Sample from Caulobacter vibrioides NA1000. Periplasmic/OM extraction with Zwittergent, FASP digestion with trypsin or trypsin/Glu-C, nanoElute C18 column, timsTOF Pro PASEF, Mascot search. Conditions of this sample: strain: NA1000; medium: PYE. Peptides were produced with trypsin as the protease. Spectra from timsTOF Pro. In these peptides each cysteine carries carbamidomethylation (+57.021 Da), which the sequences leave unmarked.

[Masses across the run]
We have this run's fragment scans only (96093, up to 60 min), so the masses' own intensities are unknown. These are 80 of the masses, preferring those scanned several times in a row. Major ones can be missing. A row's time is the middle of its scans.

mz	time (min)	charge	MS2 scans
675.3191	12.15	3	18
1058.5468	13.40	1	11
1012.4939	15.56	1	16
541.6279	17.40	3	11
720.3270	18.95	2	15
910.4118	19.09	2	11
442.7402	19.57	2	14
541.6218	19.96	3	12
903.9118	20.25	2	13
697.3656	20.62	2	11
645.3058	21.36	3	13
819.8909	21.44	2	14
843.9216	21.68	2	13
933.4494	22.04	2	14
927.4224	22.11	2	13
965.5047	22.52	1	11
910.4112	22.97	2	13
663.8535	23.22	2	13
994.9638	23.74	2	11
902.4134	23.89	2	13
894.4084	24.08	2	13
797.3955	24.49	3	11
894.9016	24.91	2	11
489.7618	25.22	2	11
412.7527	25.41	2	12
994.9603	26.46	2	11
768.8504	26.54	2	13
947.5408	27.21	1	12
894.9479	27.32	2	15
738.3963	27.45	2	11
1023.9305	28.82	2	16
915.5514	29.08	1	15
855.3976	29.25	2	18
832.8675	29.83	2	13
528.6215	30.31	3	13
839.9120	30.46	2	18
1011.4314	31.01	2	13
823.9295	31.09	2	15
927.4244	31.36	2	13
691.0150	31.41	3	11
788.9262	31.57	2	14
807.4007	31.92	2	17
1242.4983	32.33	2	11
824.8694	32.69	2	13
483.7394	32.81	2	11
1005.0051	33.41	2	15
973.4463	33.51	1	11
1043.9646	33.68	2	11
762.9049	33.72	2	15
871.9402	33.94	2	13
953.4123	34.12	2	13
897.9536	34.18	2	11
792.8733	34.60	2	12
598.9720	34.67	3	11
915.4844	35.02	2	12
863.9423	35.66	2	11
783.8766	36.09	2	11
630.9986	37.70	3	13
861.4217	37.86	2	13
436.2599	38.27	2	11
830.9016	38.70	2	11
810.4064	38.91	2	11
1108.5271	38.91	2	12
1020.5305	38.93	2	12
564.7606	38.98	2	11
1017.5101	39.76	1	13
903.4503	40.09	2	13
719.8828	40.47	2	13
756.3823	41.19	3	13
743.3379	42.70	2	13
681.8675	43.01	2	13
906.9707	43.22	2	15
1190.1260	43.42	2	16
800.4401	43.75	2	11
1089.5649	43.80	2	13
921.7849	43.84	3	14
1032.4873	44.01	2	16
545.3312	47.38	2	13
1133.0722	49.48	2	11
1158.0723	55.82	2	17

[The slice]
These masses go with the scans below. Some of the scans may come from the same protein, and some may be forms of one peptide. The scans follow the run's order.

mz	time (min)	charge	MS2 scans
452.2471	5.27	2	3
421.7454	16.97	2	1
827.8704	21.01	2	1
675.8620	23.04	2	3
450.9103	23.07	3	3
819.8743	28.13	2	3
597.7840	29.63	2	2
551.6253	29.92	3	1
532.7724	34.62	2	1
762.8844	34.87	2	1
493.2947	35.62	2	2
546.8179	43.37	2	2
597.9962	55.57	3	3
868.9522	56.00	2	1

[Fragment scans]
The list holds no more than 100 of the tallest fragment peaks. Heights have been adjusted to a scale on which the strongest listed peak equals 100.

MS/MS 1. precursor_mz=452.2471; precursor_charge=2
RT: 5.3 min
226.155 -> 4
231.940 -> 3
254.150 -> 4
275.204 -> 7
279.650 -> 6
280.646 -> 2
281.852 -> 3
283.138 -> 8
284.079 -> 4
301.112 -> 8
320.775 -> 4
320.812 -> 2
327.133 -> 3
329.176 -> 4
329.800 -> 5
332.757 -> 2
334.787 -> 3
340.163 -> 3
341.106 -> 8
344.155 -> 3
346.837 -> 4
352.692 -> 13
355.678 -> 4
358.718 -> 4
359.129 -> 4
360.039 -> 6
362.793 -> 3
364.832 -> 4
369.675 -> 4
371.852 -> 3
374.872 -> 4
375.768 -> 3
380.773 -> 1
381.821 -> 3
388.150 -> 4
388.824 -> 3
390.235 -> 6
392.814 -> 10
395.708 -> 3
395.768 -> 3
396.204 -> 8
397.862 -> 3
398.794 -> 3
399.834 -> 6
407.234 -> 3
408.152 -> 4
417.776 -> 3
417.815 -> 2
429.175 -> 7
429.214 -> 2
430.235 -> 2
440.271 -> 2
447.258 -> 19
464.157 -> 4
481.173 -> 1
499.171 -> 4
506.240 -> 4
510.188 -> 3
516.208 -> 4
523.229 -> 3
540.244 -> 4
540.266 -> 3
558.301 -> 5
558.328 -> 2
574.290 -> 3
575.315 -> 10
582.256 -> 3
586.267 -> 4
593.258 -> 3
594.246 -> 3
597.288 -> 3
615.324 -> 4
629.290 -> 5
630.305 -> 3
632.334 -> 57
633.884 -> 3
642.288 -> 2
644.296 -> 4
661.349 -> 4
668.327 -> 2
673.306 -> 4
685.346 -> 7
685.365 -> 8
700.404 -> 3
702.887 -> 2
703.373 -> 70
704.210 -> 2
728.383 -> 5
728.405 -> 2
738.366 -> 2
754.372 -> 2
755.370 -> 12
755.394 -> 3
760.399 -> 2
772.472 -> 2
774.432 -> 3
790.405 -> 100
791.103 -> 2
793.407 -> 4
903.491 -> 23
Fragment matches: 275.204 -> y2 +KK, 390.235 -> y3 +D, 447.258 -> y4 +G, 575.315 -> y5 +Q, 632.334 -> y6 +G, 703.373 -> y7 +A, 790.405 -> y8 +S, 395.708 -> y8(2+), 329.176 -> b4, 629.290 -> b7 +QGD, 430.235 -> y4-NH3, 279.650 -> y5-NH3(2+), 685.365 -> y7-H2O, 254.150 -> b3-H2O, 903.491 -> precursor, 301.112 -> int QGD, 344.155 -> int SAGQ
Top hit: LSAGQGDKK, high

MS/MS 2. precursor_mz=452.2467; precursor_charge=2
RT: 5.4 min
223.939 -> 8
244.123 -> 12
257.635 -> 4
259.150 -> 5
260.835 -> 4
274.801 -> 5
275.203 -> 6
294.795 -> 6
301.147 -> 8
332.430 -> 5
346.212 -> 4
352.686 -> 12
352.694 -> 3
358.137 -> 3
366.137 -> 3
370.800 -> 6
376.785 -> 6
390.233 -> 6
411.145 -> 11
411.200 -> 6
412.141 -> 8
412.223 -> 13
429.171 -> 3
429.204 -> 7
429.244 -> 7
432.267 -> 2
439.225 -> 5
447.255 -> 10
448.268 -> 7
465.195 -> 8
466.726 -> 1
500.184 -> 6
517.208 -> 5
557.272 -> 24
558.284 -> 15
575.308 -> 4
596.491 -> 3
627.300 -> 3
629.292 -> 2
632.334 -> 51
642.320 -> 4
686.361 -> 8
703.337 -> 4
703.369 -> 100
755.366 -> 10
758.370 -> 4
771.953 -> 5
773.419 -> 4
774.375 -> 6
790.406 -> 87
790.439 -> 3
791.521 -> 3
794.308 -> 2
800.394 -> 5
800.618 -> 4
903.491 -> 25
The same precursor as scan 1 and at about the same time. Shared peaks include that scan's b7, y2, y3, y4, y5, y6, y7 and y8.
Fragment matches: 275.203 -> y2 +KK, 390.233 -> y3 +D, 447.255 -> y4 +G, 575.308 -> y5 +Q, 632.334 -> y6 +G, 703.369 -> y7 +A, 790.406 -> y8 +S, 629.292 -> b7, 429.244 -> y4-H2O, 558.284 -> y5-NH3, 439.225 -> b5-H2O, 903.491 -> precursor, 301.147 -> int GDK, 358.137 -> int GQGD, 429.204 -> int QGDK
Top hit: LSAGQGDKK, high

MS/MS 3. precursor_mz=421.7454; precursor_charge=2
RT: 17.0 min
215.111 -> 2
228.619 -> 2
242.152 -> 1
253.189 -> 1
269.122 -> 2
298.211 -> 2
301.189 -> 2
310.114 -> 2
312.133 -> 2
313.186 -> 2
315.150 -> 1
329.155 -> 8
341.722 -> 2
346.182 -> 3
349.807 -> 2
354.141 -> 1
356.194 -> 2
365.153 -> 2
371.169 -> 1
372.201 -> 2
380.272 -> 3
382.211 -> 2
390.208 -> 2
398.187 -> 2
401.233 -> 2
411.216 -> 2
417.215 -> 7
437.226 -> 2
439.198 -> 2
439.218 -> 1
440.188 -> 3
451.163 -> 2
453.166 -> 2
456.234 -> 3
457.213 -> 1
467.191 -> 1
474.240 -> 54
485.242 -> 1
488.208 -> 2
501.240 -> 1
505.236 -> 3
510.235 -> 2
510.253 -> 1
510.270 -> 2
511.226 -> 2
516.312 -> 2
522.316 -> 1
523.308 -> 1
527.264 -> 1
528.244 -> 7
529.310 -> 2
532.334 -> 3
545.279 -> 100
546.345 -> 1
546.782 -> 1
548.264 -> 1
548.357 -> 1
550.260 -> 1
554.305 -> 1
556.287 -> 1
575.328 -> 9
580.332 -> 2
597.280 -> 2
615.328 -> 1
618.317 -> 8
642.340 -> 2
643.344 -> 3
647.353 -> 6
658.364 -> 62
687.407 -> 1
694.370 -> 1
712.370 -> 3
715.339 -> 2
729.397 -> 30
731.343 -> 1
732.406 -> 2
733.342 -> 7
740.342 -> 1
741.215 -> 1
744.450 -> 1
Fragment matches: 346.182 -> y3 +NGR, 417.215 -> y4 +A, 474.240 -> y5 +G, 545.279 -> y6 +A, 658.364 -> y7 +I, 729.397 -> y8 +A, 298.211 -> b3 +IAI, 215.111 -> y2-NH3, 329.155 -> y3-NH3, 457.213 -> y5-NH3, 712.370 -> y8-NH3, 313.186 -> int AIAG
Top hit: IAIAGANGR, high

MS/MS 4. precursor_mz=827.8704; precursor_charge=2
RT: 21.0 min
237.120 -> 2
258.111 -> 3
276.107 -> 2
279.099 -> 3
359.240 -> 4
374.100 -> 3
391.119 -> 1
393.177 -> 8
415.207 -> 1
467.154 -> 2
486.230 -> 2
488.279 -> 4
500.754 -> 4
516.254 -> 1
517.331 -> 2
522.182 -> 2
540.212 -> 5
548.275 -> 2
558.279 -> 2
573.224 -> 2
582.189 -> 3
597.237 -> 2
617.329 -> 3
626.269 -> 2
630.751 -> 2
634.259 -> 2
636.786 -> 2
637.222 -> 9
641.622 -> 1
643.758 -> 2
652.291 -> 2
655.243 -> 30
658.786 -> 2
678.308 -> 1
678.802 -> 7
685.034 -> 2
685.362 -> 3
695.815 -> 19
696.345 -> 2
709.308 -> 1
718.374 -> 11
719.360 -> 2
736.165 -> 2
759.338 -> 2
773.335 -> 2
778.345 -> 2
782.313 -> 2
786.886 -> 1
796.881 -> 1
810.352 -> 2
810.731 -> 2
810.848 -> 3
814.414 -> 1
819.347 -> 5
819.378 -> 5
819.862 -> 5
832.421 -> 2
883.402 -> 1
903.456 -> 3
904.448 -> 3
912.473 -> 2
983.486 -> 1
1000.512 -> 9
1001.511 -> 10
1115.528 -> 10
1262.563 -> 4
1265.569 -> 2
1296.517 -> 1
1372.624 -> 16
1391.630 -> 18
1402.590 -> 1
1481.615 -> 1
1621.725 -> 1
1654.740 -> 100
Fragment matches: 359.240 -> y3 +AIR, 488.279 -> y4 +E, 617.329 -> y5 +E, 718.374 -> y6 +T, 832.421 -> y7 +N, 903.456 -> y8 +A, 1000.512 -> y9 +P, 500.754 -> y9(2+), 1115.528 -> y10 +D, 558.279 -> y10(2+), 1262.563 -> y11 +M[Oxidation], 695.815 -> y12(2+) +Q, 393.177 -> b3 +TYQ, 540.212 -> b4 +M[Oxidation], 655.243 -> b5 +D, 1296.517 -> b11, 814.414 -> y7-H2O, 983.486 -> y9-NH3, 1372.624 -> y12-H2O, 637.222 -> b5-H2O, 237.120 -> a2, 819.347 -> precursor-NH3(2+), 1654.740 -> precursor, 1001.511 -> y9 iso1
Top hit: TYQM[Oxidation]DPANTEEAIR, high

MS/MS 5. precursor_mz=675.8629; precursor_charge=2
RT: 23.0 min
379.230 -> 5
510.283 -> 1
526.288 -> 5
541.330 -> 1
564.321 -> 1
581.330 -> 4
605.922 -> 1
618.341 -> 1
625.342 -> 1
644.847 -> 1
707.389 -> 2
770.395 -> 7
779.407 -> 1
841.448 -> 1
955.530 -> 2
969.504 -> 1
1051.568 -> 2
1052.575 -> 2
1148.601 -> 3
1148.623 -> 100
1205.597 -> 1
Fragment matches: 770.395 -> y6, 1051.568 -> y9 +PLA, 526.288 -> y9(2+), 1148.623 -> y10 +P, 625.342 -> y11(2+) +T, 581.330 -> b6, 841.448 -> b8 +PY, 1052.575 -> y9 iso1
Top hit: TTPPLAPYPHTR, high

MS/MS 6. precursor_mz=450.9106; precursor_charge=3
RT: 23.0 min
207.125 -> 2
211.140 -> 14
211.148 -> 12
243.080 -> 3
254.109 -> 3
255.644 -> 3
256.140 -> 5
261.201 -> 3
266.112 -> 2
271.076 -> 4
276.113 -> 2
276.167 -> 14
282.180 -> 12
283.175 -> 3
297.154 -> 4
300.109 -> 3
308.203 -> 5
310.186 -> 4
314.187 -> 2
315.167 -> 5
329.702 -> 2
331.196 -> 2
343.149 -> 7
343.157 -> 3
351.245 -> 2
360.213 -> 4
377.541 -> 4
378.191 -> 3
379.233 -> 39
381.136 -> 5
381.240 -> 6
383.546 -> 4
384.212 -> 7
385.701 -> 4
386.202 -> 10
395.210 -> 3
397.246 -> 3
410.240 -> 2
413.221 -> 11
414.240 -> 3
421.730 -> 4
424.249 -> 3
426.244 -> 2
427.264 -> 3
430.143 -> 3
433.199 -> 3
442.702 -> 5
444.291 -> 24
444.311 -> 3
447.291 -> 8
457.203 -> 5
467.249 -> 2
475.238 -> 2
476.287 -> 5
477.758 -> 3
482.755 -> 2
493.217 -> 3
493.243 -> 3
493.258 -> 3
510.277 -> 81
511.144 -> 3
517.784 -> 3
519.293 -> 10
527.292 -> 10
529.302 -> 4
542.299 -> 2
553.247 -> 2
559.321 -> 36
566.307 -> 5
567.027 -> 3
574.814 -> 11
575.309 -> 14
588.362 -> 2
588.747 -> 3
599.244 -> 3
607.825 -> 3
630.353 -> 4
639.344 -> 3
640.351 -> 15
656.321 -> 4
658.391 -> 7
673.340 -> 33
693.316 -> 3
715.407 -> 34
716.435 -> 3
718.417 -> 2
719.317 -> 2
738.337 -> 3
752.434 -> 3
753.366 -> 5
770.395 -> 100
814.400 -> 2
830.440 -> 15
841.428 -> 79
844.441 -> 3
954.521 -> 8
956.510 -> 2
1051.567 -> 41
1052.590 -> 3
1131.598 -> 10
Fragment matches: 276.167 -> y2 +TR, 413.221 -> y3 +H, 510.277 -> y4 +P, 255.644 -> y4(2+), 673.340 -> y5 +Y, 770.395 -> y6 +P, 385.701 -> y6(2+), 841.428 -> y7 +A, 954.521 -> y8 +L, 477.758 -> y8(2+), 1051.567 -> y9 +P, 574.814 -> y10(2+) +P, 383.546 -> y10(3+), 395.210 -> y3-H2O, 493.258 -> y4-NH3, 656.321 -> y5-NH3, 753.366 -> y6-NH3, 1131.598 -> y10-NH3, 566.307 -> y10-NH3(2+), 282.180 -> int PLA, 379.233 -> int PPLA, 476.287 -> int PPLAP, 542.299 -> int PLAPY
Top hit: TTPPLAPYPHTR, high
Likely co-fragmented peptide: ADGVDIGVR/2 at m/z 451.24, with 444.291 -> y4, 559.321 -> y5, 658.391 -> y6, 715.407 -> y7, 830.440 -> y8

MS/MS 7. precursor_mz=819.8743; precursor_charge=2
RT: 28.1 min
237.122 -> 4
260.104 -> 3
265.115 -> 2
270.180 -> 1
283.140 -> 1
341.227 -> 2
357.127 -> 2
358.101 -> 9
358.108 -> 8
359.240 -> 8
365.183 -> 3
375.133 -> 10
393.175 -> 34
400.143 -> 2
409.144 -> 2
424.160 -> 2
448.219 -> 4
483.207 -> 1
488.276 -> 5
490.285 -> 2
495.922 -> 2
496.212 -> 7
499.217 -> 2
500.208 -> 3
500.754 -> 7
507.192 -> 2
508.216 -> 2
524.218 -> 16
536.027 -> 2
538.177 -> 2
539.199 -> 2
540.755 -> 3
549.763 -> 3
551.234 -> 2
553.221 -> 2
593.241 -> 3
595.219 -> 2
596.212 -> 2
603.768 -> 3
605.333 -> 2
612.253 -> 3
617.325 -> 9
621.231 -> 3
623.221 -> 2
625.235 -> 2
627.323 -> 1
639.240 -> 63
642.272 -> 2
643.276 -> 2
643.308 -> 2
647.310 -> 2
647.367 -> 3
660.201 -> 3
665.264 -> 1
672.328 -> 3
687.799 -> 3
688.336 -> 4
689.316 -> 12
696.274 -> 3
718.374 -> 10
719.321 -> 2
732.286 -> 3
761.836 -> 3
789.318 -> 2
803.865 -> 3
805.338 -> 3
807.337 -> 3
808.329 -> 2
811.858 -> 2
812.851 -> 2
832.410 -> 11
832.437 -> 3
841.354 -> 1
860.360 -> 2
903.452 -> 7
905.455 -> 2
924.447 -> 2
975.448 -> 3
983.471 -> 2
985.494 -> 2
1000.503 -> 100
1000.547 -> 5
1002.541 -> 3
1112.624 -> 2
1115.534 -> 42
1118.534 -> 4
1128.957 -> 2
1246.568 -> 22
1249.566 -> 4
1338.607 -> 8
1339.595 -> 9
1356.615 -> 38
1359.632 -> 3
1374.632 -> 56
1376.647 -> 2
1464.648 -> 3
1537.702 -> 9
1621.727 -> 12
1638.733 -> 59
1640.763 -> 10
Relative to scan 4, this peptide measures about 15.99 Da lighter. Shared peaks include scan 4's y4, y5, y6, y7, y8, y9, y9(2+) and y10. Shifted by that mass: that scan's b4 to 524.218, b5 to 639.240, y11 to 1246.568.
Fragment matches: 359.240 -> y3 +AIR, 488.276 -> y4 +E, 617.325 -> y5 +E, 718.374 -> y6 +T, 832.410 -> y7 +N, 903.452 -> y8 +A, 1000.503 -> y9 +P, 500.754 -> y9(2+), 1115.534 -> y10 +D, 1246.568 -> y11 +M, 1374.632 -> y12 +Q, 1537.702 -> y13 +Y, 265.115 -> b2 +TY, 393.175 -> b3 +Q, 524.218 -> b4 +M, 639.240 -> b5 +D, 807.337 -> b7 +PA, 1464.648 -> b13, 341.227 -> y3-H2O, 983.471 -> y9-NH3, 549.763 -> y10-NH3(2+), 1356.615 -> y12-H2O, 507.192 -> b4-NH3, 621.231 -> b5-H2O, 789.318 -> b7-H2O, 237.122 -> a2, 365.183 -> a3, 1638.733 -> precursor, 260.104 -> int QM, 283.140 -> int PAN, 375.133 -> int QMD, 642.272 -> int PANTEE
Top hit: TYQMDPANTEEAIR, high

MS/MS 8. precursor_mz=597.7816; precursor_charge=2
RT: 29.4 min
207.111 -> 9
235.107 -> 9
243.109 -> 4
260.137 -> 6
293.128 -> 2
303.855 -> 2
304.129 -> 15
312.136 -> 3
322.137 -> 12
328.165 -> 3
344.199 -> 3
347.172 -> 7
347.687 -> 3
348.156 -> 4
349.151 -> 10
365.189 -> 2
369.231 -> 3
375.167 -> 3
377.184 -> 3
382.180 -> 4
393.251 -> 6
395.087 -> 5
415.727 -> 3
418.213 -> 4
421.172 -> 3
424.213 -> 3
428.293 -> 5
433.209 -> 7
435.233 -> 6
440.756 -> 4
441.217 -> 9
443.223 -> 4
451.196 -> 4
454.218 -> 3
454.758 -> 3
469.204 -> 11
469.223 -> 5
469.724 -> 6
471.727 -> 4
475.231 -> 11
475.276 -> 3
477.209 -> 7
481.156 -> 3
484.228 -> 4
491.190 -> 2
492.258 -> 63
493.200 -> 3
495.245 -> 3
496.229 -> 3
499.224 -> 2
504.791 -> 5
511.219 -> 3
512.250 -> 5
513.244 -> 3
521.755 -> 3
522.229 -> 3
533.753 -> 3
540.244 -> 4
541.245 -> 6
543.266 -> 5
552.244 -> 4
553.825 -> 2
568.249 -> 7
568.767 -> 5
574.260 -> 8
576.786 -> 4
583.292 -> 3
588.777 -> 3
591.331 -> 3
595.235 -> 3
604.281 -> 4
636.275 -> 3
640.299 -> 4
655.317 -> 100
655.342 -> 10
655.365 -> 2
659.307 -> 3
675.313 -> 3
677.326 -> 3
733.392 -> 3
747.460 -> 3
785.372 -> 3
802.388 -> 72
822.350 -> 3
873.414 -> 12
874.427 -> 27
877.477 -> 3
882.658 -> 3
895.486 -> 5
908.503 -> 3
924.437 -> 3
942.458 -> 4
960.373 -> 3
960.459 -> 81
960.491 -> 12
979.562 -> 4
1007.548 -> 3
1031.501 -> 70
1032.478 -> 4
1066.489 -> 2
Fragment matches: 435.233 -> y3 +PYR, 492.258 -> y4 +G, 655.317 -> y5 +Y, 328.165 -> y5(2+), 802.388 -> y6 +F, 873.414 -> y7 +A, 960.459 -> y8 +S, 1031.501 -> y9 +A, 235.107 -> b2 +YA, 322.137 -> b3 +S, 540.244 -> b5 +AF, 418.213 -> y3-NH3, 475.231 -> y4-NH3, 785.372 -> y6-NH3, 942.458 -> y8-H2O, 471.727 -> y8-H2O(2+), 304.129 -> b3-H2O, 375.167 -> b4-H2O, 522.229 -> b5-H2O, 207.111 -> a2, 512.250 -> a5, 588.777 -> precursor-H2O(2+), 469.204 -> int SAFY
Top hit: YASAFYGPYR, high

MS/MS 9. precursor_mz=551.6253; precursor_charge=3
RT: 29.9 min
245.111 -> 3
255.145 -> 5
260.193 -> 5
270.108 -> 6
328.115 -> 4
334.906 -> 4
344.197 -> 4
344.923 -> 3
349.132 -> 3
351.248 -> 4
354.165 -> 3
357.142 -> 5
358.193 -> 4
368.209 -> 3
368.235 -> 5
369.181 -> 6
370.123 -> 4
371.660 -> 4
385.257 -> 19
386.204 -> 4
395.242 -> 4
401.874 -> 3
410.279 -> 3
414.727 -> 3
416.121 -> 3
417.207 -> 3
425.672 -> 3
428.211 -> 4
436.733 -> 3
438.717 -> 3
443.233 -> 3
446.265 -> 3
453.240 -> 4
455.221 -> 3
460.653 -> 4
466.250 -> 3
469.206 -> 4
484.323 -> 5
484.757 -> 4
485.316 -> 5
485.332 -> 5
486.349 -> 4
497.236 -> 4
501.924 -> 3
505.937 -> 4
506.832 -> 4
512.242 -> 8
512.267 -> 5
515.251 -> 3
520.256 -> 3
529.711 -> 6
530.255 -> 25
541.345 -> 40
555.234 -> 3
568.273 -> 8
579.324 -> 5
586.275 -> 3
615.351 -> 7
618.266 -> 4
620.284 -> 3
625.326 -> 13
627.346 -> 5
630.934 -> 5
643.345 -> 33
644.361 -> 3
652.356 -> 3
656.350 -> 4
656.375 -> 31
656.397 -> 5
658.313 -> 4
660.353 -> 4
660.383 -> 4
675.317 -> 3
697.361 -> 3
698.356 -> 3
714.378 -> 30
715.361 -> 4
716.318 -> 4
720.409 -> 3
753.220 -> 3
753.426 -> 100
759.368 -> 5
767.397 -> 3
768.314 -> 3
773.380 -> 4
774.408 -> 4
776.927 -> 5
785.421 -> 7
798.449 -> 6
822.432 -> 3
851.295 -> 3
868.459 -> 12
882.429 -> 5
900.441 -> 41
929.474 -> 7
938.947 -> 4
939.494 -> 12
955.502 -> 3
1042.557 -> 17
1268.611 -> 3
Fragment matches: 385.257 -> y3 +IPR, 484.323 -> y4 +V, 541.345 -> y5 +G, 656.375 -> y6 +D, 753.426 -> y7 +P, 868.459 -> y8 +D, 939.494 -> y9 +A, 386.204 -> b4, 443.233 -> b5 +G, 530.255 -> b6 +S, 643.345 -> b7 +I, 714.378 -> b8 +A, 785.421 -> b9 +A, 900.441 -> b10 +D, 1268.611 -> b14, 255.145 -> y2-NH3, 368.235 -> y3-NH3, 368.209 -> y7-H2O(2+), 369.181 -> b4-NH3, 512.242 -> b6-H2O, 625.326 -> b7-H2O, 697.361 -> b8-NH3, 767.397 -> b9-H2O, 882.429 -> b10-H2O, 615.351 -> a7, 270.108 -> int PDG, 328.115 -> int DPD
Top hit: KDAAGSIAADPDGVIPR, high

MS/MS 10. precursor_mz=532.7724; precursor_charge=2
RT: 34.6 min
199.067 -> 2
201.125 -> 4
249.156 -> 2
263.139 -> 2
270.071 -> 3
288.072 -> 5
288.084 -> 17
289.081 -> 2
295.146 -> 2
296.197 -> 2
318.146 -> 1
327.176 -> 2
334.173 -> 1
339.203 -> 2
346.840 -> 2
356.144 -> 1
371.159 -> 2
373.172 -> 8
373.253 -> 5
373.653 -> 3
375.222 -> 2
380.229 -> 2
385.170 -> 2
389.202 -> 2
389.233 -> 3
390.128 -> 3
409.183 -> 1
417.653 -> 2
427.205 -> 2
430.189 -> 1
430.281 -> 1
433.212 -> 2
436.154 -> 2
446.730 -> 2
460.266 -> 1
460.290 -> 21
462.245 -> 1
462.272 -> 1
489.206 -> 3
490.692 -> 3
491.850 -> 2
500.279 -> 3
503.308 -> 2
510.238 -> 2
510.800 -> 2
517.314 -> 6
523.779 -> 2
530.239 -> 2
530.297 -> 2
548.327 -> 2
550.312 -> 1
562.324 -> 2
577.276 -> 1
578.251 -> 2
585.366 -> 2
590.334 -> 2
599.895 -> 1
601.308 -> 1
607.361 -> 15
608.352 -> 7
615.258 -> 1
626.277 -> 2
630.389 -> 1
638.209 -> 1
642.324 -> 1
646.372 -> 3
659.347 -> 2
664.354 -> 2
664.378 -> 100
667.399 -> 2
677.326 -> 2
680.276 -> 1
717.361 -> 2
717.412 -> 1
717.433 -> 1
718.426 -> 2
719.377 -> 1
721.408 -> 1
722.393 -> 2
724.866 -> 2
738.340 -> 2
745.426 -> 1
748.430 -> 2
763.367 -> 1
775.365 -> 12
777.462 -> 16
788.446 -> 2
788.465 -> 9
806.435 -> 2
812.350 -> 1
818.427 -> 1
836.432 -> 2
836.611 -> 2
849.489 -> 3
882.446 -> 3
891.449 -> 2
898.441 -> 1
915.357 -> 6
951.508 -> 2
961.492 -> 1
Fragment matches: 373.253 -> y3 +VVR, 460.290 -> y4 +S, 607.361 -> y5 +F, 664.378 -> y6 +G, 777.462 -> y7 +I, 389.233 -> y7(2+), 288.084 -> b3 +DGD, 590.334 -> y5-NH3, 646.372 -> y6-H2O, 380.229 -> y7-H2O(2+), 270.071 -> b3-H2O, 334.173 -> int FSV
Top hit: DGDIGFSVVR, high

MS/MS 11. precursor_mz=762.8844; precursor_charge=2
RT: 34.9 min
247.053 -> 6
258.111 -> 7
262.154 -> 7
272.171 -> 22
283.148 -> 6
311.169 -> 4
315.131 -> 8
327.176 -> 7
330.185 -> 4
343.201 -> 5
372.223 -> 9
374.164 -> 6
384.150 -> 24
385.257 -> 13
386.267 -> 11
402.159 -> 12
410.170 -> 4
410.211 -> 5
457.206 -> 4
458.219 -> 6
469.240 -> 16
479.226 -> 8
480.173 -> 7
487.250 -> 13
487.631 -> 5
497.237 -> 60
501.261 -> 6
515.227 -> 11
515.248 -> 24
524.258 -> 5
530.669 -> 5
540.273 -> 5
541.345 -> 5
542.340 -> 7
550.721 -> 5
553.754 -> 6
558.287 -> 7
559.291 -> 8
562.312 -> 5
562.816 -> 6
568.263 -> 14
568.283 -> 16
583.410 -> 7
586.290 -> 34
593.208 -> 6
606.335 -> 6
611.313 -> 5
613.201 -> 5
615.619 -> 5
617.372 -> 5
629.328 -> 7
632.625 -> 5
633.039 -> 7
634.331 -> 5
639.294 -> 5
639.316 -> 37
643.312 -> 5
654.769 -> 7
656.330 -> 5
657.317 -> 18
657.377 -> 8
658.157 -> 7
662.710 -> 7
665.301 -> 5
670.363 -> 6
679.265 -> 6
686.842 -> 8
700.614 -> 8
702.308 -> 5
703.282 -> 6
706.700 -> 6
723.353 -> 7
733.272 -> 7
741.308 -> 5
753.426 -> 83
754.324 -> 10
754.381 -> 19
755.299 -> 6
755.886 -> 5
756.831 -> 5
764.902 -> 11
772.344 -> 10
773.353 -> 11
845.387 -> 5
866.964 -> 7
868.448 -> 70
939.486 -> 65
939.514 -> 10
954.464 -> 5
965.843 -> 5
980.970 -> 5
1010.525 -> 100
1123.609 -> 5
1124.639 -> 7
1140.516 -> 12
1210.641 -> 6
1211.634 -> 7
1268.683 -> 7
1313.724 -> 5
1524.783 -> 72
Compared with scan 9, this peptide measures about 128.10 Da lighter. Recurring here: that scan's y3, y5, y7, y8 and y9. Shifted by that mass: scan 9's b4 to 258.111 (b3 here), b5 to 315.131 (b4 here), b6 to 402.159 (b5 here), b7 to 515.248 (b6 here), b8 to 586.290 (b7 here).
Fragment matches: 272.171 -> y2 +PR, 385.257 -> y3 +I, 541.345 -> y5 +GV, 753.426 -> y7 +PD, 868.448 -> y8 +D, 939.486 -> y9 +A, 1010.525 -> y10 +A, 1123.609 -> y11 +I, 562.312 -> y11(2+), 1210.641 -> y12 +S, 634.331 -> y13(2+) +G, 258.111 -> b3 +DAA, 315.131 -> b4 +G, 402.159 -> b5 +S, 515.248 -> b6 +I, 586.290 -> b7 +A, 657.317 -> b8 +A, 772.344 -> b9 +D, 1140.516 -> b13, 384.150 -> b5-H2O, 497.237 -> b6-H2O, 568.263 -> b7-H2O, 639.316 -> b8-H2O, 754.324 -> b9-H2O, 374.164 -> a5, 487.250 -> a6, 558.287 -> a7, 629.328 -> a8, 754.381 -> precursor-NH3(2+), 562.816 -> y11(2+) iso1
Top hit: DAAGSIAADPDGVIPR, high

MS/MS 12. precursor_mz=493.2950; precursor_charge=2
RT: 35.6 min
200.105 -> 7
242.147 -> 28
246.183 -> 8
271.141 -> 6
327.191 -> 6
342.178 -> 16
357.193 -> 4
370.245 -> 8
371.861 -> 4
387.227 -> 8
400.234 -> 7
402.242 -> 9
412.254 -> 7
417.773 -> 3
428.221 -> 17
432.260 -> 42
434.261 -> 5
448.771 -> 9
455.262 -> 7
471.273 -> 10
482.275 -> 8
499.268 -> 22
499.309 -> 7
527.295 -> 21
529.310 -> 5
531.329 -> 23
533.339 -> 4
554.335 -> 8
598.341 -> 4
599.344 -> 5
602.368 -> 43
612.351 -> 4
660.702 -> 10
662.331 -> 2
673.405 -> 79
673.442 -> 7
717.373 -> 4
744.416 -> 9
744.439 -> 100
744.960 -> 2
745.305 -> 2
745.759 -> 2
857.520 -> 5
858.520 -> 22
Fragment matches: 246.183 -> y2 +VK, 432.260 -> y3 +W, 531.329 -> y4 +V, 602.368 -> y5 +A, 673.405 -> y6 +A, 744.439 -> y7 +A, 857.520 -> y8 +I, 242.147 -> b3 +GAI, 455.262 -> b6 +AAA, 554.335 -> b7 +V, 357.193 -> int AVW
Top hit: GAIAAAVWVK, high

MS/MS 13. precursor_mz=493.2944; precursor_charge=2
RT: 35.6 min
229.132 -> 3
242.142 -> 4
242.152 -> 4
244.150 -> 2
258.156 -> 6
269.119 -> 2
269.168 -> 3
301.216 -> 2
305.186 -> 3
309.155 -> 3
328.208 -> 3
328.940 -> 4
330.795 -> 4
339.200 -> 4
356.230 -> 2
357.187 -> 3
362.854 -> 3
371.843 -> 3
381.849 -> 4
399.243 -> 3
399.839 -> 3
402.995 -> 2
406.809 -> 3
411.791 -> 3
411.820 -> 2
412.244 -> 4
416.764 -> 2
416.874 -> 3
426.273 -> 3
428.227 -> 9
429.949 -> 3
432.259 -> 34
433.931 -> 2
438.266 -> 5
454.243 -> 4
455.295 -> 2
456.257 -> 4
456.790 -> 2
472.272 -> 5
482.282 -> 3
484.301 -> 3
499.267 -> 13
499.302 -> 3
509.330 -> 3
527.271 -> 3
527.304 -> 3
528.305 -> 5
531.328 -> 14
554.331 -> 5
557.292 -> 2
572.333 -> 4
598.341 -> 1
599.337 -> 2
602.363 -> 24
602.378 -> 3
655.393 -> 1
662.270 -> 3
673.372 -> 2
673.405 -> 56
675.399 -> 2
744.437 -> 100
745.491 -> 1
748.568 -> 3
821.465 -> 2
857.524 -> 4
Same precursor as scan 12 and at about the same time. Recurring here: scan 12's b3, b7, y3, y4, y5, y6, y7 and y8.
Fragment matches: 432.259 -> y3 +WVK, 531.328 -> y4 +V, 602.363 -> y5 +A, 673.405 -> y6 +A, 744.437 -> y7 +A, 857.524 -> y8 +I, 242.152 -> b3 +GAI, 554.331 -> b7, 821.465 -> b9-H2O, 428.227 -> int AAVW, 456.257 -> int AVWV
Top hit: GAIAAAVWVK, high

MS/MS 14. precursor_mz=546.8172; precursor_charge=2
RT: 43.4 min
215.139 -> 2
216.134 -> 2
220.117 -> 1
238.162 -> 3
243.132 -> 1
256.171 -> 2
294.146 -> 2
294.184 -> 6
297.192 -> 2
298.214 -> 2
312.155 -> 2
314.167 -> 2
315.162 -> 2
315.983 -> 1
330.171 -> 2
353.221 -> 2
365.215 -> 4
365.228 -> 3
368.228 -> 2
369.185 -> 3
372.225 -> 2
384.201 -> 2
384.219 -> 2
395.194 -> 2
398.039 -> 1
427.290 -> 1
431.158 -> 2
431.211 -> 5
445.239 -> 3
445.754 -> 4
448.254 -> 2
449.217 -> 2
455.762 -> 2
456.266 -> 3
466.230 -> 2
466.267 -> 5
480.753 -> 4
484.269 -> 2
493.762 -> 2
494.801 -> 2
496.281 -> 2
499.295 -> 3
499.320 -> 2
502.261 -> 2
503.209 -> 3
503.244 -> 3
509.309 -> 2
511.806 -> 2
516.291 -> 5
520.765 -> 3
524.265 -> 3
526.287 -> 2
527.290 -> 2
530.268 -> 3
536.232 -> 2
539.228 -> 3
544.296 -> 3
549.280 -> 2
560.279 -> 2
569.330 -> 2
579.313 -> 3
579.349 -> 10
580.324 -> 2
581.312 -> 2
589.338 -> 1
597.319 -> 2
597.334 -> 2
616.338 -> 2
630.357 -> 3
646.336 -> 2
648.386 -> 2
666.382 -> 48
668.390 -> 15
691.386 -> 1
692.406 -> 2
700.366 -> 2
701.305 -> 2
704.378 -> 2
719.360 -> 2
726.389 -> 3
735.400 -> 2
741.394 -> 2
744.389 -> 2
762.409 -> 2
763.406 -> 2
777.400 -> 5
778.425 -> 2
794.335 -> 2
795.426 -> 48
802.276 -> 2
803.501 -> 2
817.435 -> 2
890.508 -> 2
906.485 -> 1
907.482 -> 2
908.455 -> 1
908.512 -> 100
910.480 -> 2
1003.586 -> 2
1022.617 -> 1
Fragment matches: 294.184 -> y2 +FK, 365.215 -> y3 +A, 466.267 -> y4 +T, 579.349 -> y5 +L, 666.382 -> y6 +S, 795.426 -> y7 +E, 908.512 -> y8 +L, 298.214 -> b3 +AIL, 448.254 -> y4-H2O, 777.400 -> y7-H2O, 890.508 -> y8-H2O, 445.754 -> y8-H2O(2+), 1003.586 -> y9-H2O, 496.281 -> b5-H2O, 215.139 -> int LT, 431.211 -> int ESLT
Top hit: AILESLTAFK, high

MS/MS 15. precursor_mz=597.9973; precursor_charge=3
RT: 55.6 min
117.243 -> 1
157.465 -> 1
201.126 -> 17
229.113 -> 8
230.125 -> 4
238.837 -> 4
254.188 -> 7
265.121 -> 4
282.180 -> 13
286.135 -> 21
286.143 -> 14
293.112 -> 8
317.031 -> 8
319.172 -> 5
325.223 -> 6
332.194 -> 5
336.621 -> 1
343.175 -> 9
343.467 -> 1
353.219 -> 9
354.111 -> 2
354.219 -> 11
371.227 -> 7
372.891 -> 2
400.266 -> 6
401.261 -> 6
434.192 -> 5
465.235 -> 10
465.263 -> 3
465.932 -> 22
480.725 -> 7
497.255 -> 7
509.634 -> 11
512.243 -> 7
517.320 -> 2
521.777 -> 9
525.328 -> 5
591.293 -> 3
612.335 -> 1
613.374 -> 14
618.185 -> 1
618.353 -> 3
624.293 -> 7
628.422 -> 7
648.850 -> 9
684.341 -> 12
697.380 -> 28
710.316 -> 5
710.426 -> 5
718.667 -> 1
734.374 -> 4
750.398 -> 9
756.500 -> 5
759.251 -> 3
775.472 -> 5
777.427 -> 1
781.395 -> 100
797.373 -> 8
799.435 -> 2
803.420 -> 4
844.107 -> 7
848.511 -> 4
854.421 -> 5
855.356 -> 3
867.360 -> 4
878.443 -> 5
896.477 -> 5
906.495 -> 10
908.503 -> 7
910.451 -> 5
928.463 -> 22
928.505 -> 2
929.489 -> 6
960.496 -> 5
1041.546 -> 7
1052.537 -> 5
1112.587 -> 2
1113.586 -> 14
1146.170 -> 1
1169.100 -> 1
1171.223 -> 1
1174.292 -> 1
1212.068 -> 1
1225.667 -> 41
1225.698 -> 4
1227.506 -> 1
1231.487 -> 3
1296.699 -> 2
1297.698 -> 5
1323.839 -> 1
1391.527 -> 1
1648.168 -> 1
Fragment matches: 319.172 -> y3 +GSR, 684.341 -> y6 +HID, 781.395 -> y7 +P, 928.463 -> y8 +F, 1041.546 -> y9 +I, 1112.587 -> y10 +A, 1225.667 -> y11 +I, 1296.699 -> y12 +A, 648.850 -> y12(2+), 697.380 -> y13(2+) +P, 286.143 -> b3 +DLG, 910.451 -> y8-H2O, 201.126 -> a2, 282.180 -> int IPA, 332.194 -> int AIF, 353.219 -> int PAIA, 613.374 -> int PAIAIF
Top hit: DLGIPAIAIFPHIDGSR, high

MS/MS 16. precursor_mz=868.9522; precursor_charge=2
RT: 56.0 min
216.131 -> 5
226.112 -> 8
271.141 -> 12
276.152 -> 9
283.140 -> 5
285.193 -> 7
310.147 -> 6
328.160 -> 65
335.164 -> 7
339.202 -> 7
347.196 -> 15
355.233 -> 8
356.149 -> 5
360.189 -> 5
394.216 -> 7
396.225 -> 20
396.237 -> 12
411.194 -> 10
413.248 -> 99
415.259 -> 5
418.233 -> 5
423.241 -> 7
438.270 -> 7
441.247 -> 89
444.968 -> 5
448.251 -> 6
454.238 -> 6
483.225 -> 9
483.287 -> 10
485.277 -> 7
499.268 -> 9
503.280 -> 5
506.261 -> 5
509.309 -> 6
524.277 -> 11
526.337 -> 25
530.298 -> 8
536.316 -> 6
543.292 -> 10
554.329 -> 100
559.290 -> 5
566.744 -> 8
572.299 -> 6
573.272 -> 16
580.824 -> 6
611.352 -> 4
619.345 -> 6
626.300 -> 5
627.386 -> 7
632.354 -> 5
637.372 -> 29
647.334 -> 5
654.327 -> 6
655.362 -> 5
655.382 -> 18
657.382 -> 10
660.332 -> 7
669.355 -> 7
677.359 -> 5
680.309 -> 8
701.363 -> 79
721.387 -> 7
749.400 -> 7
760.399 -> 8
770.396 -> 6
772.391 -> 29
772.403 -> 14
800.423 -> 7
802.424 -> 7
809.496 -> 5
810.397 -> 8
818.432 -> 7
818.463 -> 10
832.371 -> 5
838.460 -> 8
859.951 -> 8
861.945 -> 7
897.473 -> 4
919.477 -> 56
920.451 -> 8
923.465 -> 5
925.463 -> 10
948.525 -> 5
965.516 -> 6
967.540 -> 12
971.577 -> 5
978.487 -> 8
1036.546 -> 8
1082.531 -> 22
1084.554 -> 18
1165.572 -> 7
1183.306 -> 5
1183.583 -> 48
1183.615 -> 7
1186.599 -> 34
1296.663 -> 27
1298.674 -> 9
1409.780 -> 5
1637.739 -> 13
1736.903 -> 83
Fragment matches: 276.152 -> y2 +EK, 347.196 -> y3 +A, 418.233 -> y4 +A, 701.363 -> y6 +PW, 772.403 -> y7 +A, 919.477 -> y8 +F, 1082.531 -> y9 +Y, 1183.583 -> y10 +T, 1296.663 -> y11 +I, 271.141 -> b4, 328.160 -> b5 +G, 441.247 -> b6 +I, 554.329 -> b7 +I, 655.382 -> b8 +T, 818.432 -> b9 +Y, 965.516 -> b10 +F, 1036.546 -> b11 +A, 1165.572 -> y10-H2O, 760.399 -> y14-H2O(2+), 310.147 -> b5-H2O, 423.241 -> b6-H2O, 536.316 -> b7-H2O, 637.372 -> b8-H2O, 800.423 -> b9-H2O, 526.337 -> a7, 627.386 -> a8, 859.951 -> precursor-H2O(2+), 1736.903 -> precursor, 355.233 -> int AGII, 483.225 -> int TYFA
Top hit: AGAAGIITYFAPWAAEK, high

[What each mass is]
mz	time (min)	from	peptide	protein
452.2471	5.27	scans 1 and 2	LSAGQGDKK	Delta-aminolevulinic acid dehydratase (A0A0H3C809)
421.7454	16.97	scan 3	IAIAGANGR	dapB
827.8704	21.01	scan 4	TYQM[Oxidation]DPANTEEAIR	Delta-aminolevulinic acid dehydratase (A0A0H3C809)
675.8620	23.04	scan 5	TTPPLAPYPHTR	Delta-aminolevulinic acid dehydratase (A0A0H3C809)
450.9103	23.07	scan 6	TTPPLAPYPHTR	Delta-aminolevulinic acid dehydratase (A0A0H3C809)
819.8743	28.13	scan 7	TYQMDPANTEEAIR	Delta-aminolevulinic acid dehydratase (A0A0H3C809)
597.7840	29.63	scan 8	YASAFYGPYR	Delta-aminolevulinic acid dehydratase (A0A0H3C809)
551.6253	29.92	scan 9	KDAAGSIAADPDGVIPR	Delta-aminolevulinic acid dehydratase (A0A0H3C809)
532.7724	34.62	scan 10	DGDIGFSVVR	dapB
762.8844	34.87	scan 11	DAAGSIAADPDGVIPR	Delta-aminolevulinic acid dehydratase (A0A0H3C809)
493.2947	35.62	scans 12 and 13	GAIAAAVWVK	dapB
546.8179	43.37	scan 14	AILESLTAFK	Delta-aminolevulinic acid dehydratase (A0A0H3C809)
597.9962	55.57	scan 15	DLGIPAIAIFPHIDGSR	Delta-aminolevulinic acid dehydratase (A0A0H3C809)
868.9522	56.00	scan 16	AGAAGIITYFAPWAAEK	Delta-aminolevulinic acid dehydratase (A0A0H3C809)

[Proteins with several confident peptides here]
- Scans 1, 2, 4, 5, 6, 7, 8, 9, 11, 14, 15 and 16: 9 peptides of Delta-aminolevulinic acid dehydratase (CCNA_01409, A0A0H3C809). These scans cover residues 2-13, 75-108, 203-212, 220-242, 304-313 and 315-331 of its 334 residues.
- Scans 3, 10, 12 and 13: 3 peptides of 4-hydroxy-tetrahydrodipicolinate reductase (dapB, Q9A2L1). These scans cover residues 7-15, 188-197 and 231-240 of its 257 residues.